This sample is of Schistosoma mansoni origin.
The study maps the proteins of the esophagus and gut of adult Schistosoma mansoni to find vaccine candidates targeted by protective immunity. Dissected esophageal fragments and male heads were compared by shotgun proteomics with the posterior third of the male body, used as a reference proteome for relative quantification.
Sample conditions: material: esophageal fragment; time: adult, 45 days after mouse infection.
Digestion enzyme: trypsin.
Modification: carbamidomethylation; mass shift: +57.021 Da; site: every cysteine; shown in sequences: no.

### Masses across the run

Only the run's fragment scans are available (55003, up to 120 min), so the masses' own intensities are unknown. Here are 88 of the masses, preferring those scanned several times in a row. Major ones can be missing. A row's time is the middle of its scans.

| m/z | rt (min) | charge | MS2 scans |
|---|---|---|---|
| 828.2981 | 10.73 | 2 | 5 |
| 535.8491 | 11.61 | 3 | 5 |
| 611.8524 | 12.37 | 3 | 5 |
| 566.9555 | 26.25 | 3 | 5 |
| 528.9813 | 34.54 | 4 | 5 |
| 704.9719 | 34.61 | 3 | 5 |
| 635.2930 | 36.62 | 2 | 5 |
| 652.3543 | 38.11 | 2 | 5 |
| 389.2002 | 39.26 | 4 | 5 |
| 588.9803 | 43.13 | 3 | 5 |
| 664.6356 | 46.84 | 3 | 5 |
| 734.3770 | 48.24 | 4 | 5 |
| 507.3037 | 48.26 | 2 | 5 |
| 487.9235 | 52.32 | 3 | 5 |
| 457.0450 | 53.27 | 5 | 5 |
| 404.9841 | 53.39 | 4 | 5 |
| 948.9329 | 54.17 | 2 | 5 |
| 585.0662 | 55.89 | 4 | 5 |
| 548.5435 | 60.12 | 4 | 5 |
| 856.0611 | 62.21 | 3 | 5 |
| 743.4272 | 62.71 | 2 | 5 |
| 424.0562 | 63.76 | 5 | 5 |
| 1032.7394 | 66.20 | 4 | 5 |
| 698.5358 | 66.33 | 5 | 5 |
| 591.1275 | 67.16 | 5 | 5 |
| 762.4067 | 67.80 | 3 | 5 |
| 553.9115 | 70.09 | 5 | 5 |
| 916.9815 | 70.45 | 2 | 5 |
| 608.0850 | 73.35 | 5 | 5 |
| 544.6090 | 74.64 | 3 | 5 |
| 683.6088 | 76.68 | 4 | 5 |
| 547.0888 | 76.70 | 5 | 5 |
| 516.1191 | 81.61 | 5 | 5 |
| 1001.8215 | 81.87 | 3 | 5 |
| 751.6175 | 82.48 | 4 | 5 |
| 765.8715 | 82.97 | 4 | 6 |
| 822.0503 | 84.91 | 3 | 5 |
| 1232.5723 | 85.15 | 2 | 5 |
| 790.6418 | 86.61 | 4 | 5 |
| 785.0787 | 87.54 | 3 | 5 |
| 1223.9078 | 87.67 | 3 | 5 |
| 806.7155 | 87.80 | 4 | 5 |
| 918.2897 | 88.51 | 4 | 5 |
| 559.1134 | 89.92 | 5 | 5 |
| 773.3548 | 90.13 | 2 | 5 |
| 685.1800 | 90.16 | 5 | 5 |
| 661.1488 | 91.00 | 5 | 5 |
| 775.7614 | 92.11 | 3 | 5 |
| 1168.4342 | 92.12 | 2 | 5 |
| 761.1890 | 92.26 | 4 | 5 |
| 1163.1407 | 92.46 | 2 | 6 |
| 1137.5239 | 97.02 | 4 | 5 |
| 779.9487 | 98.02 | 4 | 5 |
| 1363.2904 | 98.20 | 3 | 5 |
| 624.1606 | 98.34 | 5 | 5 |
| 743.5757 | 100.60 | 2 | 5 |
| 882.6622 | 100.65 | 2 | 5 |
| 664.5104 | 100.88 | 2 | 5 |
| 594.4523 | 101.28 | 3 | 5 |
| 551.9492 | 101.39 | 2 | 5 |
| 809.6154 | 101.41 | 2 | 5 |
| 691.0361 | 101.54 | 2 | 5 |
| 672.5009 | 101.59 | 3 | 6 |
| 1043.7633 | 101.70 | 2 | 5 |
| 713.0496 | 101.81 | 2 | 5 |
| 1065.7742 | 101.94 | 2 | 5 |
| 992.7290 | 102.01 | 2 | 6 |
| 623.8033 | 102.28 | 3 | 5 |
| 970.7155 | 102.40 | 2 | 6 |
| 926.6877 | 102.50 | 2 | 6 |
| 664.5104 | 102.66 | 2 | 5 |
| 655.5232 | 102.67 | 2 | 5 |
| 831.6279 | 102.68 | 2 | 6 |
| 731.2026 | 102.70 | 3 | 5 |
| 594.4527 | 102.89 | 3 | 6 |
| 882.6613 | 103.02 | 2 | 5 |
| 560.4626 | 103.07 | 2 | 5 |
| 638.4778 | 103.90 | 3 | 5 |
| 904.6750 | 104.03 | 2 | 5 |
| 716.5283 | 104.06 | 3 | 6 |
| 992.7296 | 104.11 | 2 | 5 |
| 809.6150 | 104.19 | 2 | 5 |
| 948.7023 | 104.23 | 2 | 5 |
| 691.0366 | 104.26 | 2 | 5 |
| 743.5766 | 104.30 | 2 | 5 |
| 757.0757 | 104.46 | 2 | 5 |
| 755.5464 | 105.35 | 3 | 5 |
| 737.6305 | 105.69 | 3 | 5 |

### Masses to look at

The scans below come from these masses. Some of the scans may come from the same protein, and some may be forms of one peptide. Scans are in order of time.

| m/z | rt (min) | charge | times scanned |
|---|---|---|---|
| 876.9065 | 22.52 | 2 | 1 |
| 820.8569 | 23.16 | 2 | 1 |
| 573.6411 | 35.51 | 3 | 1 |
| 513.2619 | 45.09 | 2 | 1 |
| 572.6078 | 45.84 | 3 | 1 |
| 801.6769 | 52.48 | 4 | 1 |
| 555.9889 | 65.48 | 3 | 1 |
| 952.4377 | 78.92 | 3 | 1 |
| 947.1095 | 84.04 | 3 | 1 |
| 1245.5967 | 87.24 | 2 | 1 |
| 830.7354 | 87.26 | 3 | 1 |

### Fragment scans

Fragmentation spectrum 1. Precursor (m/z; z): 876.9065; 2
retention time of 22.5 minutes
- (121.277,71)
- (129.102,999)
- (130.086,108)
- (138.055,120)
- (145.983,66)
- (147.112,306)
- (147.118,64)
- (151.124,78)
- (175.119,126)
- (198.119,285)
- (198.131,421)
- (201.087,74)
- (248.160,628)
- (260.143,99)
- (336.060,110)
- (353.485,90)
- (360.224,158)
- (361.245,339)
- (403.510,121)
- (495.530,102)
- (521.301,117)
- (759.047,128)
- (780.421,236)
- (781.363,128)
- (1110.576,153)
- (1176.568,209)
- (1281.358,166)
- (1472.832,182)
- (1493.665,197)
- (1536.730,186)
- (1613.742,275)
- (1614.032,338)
Proposed peptides: {"KMSDDNQSQSAAEITK": "fairly confident, 90%"}
Source protein: Dymeclin (A0A3Q0KI24)
Fragment annotation: {"129.102": "y1-H2O", "248.160": "y2", "361.245": "y3", "147.112": "y1", "1176.568": "y11", "1493.665": "y14", "130.086": "y1-NH3", "260.143": "b2"}

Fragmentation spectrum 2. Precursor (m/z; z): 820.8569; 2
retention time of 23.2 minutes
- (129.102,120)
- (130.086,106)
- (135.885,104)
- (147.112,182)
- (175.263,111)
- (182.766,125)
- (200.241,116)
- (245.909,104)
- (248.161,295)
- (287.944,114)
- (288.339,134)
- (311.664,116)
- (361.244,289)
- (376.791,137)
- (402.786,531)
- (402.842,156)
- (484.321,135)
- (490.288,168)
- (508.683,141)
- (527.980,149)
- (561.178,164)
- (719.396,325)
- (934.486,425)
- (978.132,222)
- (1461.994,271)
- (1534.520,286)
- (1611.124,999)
Relative to scan 1, this peptide measures about 112.10 Da lighter. Shared peaks include that scan's y1, y2 and y3.
Proposed peptides: {"M[+15.9949]SDDNQSQSAAEITK": "fairly confident, 90%"}
Source protein: Dymeclin (A0A3Q0KI24)
Fragment annotation: {"934.486": "y9", "719.396": "y7", "248.161": "y2", "361.244": "y3", "147.112": "y1", "490.288": "y4", "129.102": "y1-H2O", "130.086": "y1-NH3"}

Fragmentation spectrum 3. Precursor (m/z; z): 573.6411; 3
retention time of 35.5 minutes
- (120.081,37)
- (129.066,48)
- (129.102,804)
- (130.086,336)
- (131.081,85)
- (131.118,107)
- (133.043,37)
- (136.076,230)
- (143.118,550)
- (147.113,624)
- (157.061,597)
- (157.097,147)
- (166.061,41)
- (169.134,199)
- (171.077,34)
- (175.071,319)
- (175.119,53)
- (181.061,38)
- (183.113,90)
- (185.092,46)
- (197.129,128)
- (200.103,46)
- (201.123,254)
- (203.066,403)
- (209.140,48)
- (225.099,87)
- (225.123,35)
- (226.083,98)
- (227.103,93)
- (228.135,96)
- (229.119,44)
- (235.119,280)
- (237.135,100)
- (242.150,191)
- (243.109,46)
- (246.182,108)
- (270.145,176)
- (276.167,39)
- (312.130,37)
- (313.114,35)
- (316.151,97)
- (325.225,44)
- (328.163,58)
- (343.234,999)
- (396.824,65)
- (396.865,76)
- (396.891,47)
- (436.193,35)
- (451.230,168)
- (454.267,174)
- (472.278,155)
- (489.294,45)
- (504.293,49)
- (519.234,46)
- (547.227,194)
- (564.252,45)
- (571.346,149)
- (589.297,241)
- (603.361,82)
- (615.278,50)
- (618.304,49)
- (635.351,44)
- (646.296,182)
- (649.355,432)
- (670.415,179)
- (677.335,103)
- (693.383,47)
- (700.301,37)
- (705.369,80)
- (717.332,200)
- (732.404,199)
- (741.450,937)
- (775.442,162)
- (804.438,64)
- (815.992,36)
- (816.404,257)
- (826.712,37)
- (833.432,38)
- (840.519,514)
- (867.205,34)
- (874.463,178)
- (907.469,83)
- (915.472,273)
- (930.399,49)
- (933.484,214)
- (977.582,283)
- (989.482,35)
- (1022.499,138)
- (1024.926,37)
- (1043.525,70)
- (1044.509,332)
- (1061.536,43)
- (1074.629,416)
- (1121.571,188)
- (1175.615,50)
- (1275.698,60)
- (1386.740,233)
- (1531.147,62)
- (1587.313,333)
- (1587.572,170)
Proposed peptides: {"SDIQNSPHVAVVEPVK": "confident, 99%"}
Source protein: Dymeclin (A0A3Q0KI24)
Fragment annotation: {"343.234": "y3", "741.450": "y7", "129.102": "y1-H2O", "147.113": "y1", "840.519": "y8", "1074.629": "y10", "203.066": "b2", "130.086": "y1-NH3", "175.071": "a2", "977.582": "y9", "1386.740": "y13-NH3", "670.415": "y6", "454.267": "y4-H2O", "472.278": "y4", "571.346": "y5", "246.182": "y2", "316.151": "b3", "603.361": "internal-PHVAVV", "1275.698": "y12", "504.293": "internal-PHVAV", "693.383": "y13-H2O 2+", "489.294": "y9 2+", "325.225": "y3-H2O", "436.193": "internal-NSPH"}

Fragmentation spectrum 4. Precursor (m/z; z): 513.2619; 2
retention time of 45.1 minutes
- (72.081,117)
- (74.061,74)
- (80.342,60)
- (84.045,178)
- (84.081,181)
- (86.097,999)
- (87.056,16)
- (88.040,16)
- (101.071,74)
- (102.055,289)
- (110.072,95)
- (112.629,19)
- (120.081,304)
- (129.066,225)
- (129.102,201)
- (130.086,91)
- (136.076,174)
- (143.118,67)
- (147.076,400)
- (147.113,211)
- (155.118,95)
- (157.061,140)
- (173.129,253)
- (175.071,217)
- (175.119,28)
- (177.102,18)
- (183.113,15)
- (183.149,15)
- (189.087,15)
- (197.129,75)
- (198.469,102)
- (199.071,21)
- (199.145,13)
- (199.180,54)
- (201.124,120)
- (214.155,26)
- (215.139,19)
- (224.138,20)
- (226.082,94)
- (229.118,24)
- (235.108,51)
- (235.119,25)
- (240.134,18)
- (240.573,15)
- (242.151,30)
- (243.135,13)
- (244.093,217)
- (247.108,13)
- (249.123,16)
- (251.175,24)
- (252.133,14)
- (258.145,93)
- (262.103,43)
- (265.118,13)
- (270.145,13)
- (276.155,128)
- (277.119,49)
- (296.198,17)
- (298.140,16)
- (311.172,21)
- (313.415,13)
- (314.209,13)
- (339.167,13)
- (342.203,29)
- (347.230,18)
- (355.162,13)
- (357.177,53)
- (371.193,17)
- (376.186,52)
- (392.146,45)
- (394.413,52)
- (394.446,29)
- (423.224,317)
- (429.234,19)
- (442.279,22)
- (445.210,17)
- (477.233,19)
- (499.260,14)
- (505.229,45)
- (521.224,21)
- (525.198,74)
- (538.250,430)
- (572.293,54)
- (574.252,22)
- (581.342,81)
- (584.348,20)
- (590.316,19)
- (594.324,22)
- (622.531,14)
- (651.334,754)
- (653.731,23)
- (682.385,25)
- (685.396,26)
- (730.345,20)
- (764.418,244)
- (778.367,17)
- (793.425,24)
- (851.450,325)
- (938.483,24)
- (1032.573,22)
Proposed peptides: {"SSSLIDFEK": "confident, 99%"}
Source protein: Dymeclin (A0A3Q0KI24)
Fragment annotation: {"86.097": "immonium L/I", "651.334": "y5", "538.250": "y4", "147.076": "a2", "851.450": "y7", "423.224": "y3", "120.081": "immonium F", "102.055": "immonium E", "173.129": "internal-SL-CO", "764.418": "y6", "175.071": "b2", "244.093": "b3-H2O", "147.113": "y1", "129.102": "y1-H2O", "84.081": "immonium K-NH3", "84.045": "immonium E-H2O", "157.061": "b2-H2O", "276.155": "y2", "201.124": "internal-SL", "258.145": "y2-H2O", "130.086": "y1-NH3", "357.177": "b4-H2O", "376.186": "internal-IDF", "277.119": "internal-FE", "392.146": "internal-DFE", "505.229": "internal-IDFE", "262.103": "b3", "342.203": "internal-LID", "938.483": "y8", "229.118": "internal-ID", "521.224": "y4-NH3", "429.234": "internal-SLID", "296.198": "internal-SLI-H2O", "249.123": "internal-FE-CO", "88.040": "immonium D", "183.113": "internal-SL-H2O", "314.209": "internal-SLI"}

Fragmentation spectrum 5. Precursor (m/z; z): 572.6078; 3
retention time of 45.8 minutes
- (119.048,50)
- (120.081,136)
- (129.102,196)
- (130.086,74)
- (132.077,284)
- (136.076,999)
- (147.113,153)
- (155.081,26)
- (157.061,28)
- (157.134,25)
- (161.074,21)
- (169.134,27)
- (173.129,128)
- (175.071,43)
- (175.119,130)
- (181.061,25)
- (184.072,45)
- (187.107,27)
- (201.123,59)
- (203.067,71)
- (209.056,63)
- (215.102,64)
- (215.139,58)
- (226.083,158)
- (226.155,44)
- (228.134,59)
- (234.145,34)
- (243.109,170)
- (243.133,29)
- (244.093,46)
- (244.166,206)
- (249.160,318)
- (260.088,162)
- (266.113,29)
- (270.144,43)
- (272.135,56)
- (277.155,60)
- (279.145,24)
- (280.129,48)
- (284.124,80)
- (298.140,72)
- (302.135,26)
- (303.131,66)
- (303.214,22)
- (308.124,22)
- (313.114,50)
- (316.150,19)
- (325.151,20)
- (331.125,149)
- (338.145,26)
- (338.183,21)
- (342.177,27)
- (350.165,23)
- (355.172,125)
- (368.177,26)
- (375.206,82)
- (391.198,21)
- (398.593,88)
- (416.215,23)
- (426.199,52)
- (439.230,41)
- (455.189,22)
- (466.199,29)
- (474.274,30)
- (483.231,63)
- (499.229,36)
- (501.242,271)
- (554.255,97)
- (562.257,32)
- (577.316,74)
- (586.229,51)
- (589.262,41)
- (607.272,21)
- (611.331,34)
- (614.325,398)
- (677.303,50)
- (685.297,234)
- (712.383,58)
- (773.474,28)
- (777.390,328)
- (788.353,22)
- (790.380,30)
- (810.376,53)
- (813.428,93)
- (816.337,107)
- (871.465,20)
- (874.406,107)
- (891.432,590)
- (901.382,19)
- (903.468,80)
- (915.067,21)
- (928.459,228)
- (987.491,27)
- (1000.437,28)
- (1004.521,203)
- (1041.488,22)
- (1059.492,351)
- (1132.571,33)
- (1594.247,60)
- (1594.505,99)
Proposed peptides: {"NQVDSIMDTTHVMPK": "confident, 99%"}
Source protein: Dymeclin (A0A3Q0KI24)
Fragment annotation: {"1059.492": "y9", "928.459": "y8", "244.166": "y2", "129.102": "y1-H2O", "243.109": "b2", "226.083": "b2-NH3", "147.113": "y1", "813.428": "y7", "375.206": "y3", "130.086": "y1-NH3", "712.383": "y6", "226.155": "y2-H2O", "611.331": "y5", "474.274": "y4", "342.177": "b3", "788.353": "b7", "1041.488": "y9-H2O", "325.151": "b3-NH3"}

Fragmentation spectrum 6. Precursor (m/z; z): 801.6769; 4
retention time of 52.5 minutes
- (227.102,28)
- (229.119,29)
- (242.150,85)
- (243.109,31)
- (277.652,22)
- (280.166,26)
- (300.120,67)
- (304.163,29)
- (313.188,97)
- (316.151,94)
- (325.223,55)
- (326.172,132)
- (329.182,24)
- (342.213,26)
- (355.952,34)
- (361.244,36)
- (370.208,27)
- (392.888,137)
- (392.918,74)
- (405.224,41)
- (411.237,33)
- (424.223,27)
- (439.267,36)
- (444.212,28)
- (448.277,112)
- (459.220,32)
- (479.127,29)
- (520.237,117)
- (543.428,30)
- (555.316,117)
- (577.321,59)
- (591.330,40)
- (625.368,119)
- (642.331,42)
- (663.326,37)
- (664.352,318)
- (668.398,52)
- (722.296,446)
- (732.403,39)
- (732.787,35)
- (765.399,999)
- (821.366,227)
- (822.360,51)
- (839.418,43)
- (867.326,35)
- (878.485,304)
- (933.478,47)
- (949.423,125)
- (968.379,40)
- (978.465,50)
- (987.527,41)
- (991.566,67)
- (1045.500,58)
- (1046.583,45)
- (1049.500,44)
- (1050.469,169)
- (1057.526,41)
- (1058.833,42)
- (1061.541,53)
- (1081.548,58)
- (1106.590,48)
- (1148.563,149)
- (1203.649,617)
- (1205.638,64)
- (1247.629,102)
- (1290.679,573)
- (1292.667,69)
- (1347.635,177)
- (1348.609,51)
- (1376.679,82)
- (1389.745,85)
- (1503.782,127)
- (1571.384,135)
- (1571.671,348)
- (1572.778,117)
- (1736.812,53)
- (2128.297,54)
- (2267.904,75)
Proposed peptides: {"SDIQNSPHVAVVEPVKNVSPDLLTSESTIK": "confident, 99%"}
Source protein: Dymeclin (A0A3Q0KI24)
Fragment annotation: {"765.399": "y7", "1203.649": "y11", "1290.679": "y12", "664.352": "y6", "878.485": "y8", "1148.563": "b11", "326.172": "internal-VEP", "1503.782": "y14", "625.368": "internal-PVKNVS", "448.277": "y4", "1247.629": "b12", "316.151": "b3", "242.150": "internal-IQ", "1389.745": "y13", "1376.679": "b13", "991.566": "y9", "300.120": "internal-SPD", "577.321": "y5", "325.223": "internal-PVK", "978.465": "b9", "1106.590": "y10", "1049.500": "b10", "405.224": "internal-PHVA", "439.267": "internal-PVKN", "361.244": "y3", "243.109": "internal-QN", "229.119": "internal-DI", "444.212": "b4", "227.102": "internal-EP", "342.213": "internal-VKN"}
Further peaks fit a co-eluting peptide: LAQIEISQSSPSLTQVSDESER, 3+, precursor 802.07. Ions: y2 304.163, b3 313.188, y4 520.237, b5 555.316, b6 668.398, y6 722.296, y7 821.366, y8 949.423, y9 1050.469, y12 1347.635

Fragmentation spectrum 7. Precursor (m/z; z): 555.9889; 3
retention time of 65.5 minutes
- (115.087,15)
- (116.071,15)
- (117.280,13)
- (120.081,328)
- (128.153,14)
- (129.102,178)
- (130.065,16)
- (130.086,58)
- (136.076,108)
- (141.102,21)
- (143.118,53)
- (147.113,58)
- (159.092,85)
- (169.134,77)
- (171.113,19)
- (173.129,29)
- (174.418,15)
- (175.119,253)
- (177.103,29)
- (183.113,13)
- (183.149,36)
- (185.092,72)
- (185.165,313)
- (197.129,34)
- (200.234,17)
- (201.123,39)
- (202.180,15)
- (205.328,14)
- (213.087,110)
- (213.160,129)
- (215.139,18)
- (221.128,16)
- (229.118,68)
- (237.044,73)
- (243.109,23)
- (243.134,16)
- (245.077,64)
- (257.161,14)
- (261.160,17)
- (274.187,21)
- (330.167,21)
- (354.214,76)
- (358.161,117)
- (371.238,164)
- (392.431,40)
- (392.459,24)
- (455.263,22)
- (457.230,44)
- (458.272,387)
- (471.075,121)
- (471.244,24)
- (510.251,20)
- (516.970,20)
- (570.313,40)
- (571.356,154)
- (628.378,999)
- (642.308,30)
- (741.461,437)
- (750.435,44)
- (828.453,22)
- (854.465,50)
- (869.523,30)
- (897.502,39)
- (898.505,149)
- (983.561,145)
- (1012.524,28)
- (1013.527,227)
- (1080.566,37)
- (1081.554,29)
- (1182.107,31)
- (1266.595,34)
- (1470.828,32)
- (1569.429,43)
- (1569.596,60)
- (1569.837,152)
Proposed peptides: {"IVIDEINGALGISPVR": "confident, 99%"}
Source protein: Calponin-homology (CH) domain-containing protein (A0A5K4F327)
Fragment annotation: {"628.378": "y6", "741.461": "y7", "458.272": "y4", "185.165": "a2", "175.119": "y1", "371.238": "y3", "571.356": "y5", "983.561": "y10", "213.160": "b2", "358.161": "internal-IDE", "169.134": "internal-PV-CO", "354.214": "y3-NH3", "185.092": "internal-SP", "229.118": "internal-ID", "245.077": "internal-DE", "143.118": "internal-LG-CO", "854.465": "b8", "457.230": "internal-VIDE", "570.313": "b5", "201.123": "internal-IS", "197.129": "internal-PV", "869.523": "y9", "173.129": "internal-IS-CO", "471.244": "internal-IDEI", "243.109": "internal-NGA", "274.187": "y2", "171.113": "internal-LG", "215.139": "internal-EI-CO", "243.134": "internal-EI", "221.128": "y4-NH3 2+", "257.161": "y2-NH3", "183.113": "internal-IS-H2O"}

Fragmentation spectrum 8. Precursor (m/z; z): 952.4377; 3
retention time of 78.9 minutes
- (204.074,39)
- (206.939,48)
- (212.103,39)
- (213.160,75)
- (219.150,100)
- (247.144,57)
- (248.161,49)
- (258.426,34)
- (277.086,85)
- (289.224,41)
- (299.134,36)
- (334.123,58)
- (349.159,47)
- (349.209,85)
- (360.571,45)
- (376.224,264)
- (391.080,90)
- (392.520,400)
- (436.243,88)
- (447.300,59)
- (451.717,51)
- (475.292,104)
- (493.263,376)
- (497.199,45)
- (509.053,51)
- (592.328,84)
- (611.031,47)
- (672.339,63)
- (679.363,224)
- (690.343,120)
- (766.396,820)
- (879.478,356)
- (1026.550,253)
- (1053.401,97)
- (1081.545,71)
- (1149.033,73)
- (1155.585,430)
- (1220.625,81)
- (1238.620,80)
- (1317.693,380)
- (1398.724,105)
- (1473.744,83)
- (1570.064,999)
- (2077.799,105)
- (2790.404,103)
Proposed peptides: {"FVGTDGISPNSEYWM[+15.9949]EFLSSVGSTTK": "fairly confident, 90%"}
Source protein: Dymeclin (A0A3Q0KI24)
Fragment annotation: {"766.396": "y8", "1155.585": "y11", "493.263": "y5", "879.478": "y9", "1026.550": "y10", "679.363": "y7", "690.343": "b7", "219.150": "a2", "436.243": "y4", "277.086": "internal-M[+15.9949]E", "349.209": "y3", "592.328": "y6", "1238.620": "y12-CH4SO", "672.339": "b7-H2O", "334.123": "internal-WM[+15.9949]", "247.144": "b2", "248.161": "y2", "212.103": "internal-PN", "299.134": "internal-SPN"}

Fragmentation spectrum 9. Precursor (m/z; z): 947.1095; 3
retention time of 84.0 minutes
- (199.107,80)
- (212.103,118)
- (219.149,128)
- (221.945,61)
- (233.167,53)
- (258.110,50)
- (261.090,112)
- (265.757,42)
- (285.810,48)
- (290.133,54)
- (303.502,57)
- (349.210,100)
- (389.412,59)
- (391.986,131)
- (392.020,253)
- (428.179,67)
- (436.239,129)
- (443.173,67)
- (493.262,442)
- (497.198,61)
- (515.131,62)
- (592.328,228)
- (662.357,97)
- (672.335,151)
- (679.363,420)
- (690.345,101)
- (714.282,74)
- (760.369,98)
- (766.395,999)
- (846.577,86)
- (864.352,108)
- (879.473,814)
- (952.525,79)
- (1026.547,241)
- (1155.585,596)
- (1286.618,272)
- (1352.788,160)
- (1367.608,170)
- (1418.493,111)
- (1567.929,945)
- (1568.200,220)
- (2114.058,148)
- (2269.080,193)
Against scan 8, this peptide measures about 15.98 Da lighter. Shared peaks include scan 8's y4, y5, y6, y7, y8, y9, y10 and y11.
Proposed peptides: {"FVGTDGISPNSEYWMEFLSSVGSTTK": "fairly confident, 90%"}
Source protein: Dymeclin (A0A3Q0KI24)
Fragment annotation: {"766.395": "y8", "879.473": "y9", "1155.585": "y11", "493.262": "y5", "679.363": "y7", "1286.618": "y12", "1026.547": "y10", "592.328": "y6", "1367.608": "b13", "672.335": "b7-H2O", "436.239": "y4", "219.149": "a2", "212.103": "internal-PN", "261.090": "internal-ME", "690.345": "b7", "349.210": "y3", "428.179": "internal-PNSE", "290.133": "internal-STT"}

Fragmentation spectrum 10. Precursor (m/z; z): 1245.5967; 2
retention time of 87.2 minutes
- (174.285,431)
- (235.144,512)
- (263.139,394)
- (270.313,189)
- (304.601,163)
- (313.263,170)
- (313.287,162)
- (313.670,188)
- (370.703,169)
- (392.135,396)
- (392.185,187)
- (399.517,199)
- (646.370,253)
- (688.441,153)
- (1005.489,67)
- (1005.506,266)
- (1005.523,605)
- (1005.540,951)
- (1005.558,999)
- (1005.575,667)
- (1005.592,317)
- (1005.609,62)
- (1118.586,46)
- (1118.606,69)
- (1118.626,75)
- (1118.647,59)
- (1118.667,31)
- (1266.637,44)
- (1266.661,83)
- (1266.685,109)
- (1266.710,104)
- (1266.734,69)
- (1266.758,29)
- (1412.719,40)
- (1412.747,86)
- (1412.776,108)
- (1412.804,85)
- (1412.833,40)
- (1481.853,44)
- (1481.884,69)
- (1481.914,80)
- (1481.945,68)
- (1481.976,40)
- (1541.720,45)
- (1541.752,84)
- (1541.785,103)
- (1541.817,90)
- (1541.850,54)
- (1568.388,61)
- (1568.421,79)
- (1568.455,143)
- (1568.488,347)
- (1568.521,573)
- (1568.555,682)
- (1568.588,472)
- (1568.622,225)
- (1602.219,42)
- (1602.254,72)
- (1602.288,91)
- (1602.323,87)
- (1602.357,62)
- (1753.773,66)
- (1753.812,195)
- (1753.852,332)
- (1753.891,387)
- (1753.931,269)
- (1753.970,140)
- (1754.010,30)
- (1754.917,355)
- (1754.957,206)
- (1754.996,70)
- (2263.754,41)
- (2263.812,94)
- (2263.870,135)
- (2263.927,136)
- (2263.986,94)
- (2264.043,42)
Proposed peptides: {"YVEEESPDEFFIPYVWSVVR": "fairly confident, 90%"}
Source protein: Dymeclin (A0A3Q0KI24)
Fragment annotation: {"1005.558": "y8", "235.144": "a2", "263.139": "b2", "1753.891": "y14", "646.370": "y5", "392.185": "b3", "1412.776": "y11", "1541.817": "y12", "1118.626": "y9"}

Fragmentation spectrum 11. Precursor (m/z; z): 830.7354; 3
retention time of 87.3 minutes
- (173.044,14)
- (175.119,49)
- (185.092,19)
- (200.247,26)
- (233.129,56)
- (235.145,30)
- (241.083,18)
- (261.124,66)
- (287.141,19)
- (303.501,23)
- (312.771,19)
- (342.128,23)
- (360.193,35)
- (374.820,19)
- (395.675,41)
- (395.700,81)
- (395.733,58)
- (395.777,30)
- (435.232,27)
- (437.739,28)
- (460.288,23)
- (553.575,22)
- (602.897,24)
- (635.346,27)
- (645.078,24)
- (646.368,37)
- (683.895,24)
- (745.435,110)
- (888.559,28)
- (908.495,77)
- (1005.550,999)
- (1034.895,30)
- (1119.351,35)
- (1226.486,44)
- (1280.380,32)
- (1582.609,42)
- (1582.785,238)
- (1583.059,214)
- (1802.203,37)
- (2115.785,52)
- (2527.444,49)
Proposed peptides: {"YVEEESPDEFFIPYVWSVVR": "fairly confident, 90%"}
Source protein: Dymeclin (A0A3Q0KI24)
Fragment annotation: {"1005.550": "y8", "745.435": "y6", "908.495": "y7", "261.124": "internal-PY", "233.129": "internal-PY-CO", "175.119": "y1", "646.368": "y5", "360.193": "internal-PYV", "235.145": "a2", "342.128": "internal-PDE", "460.288": "y4", "185.092": "internal-SP"}

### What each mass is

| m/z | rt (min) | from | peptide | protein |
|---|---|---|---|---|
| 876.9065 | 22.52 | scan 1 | KMSDDNQSQSAAEITK | Dymeclin (A0A3Q0KI24) |
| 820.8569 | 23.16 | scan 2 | M[+15.9949]SDDNQSQSAAEITK | Dymeclin (A0A3Q0KI24) |
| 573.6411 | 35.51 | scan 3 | SDIQNSPHVAVVEPVK | Dymeclin (A0A3Q0KI24) |
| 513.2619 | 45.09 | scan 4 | SSSLIDFEK | Dymeclin (A0A3Q0KI24) |
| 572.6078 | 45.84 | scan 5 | NQVDSIMDTTHVMPK | Dymeclin (A0A3Q0KI24) |
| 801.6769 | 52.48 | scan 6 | SDIQNSPHVAVVEPVKNVSPDLLTSESTIK | Dymeclin (A0A3Q0KI24) |
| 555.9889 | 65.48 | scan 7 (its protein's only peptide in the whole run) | IVIDEINGALGISPVR | Calponin-homology (CH) domain-containing protein (A0A5K4F327) (rests on one peptide) |
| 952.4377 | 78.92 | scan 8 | FVGTDGISPNSEYWM[+15.9949]EFLSSVGSTTK | Dymeclin (A0A3Q0KI24) |
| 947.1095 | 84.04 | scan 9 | FVGTDGISPNSEYWMEFLSSVGSTTK | Dymeclin (A0A3Q0KI24) |
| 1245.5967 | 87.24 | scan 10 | YVEEESPDEFFIPYVWSVVR | Dymeclin (A0A3Q0KI24) |
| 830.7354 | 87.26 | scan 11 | YVEEESPDEFFIPYVWSVVR | Dymeclin (A0A3Q0KI24) |

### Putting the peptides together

- Scans 1, 2, 3, 4, 5, 6, 8, 9, 10 and 11: 8 peptides of Dymeclin (A0A3Q0KI24). These scans cover residues 20-54, 266-295, 359-373, 575-590 and 717-736 of its 787 residues.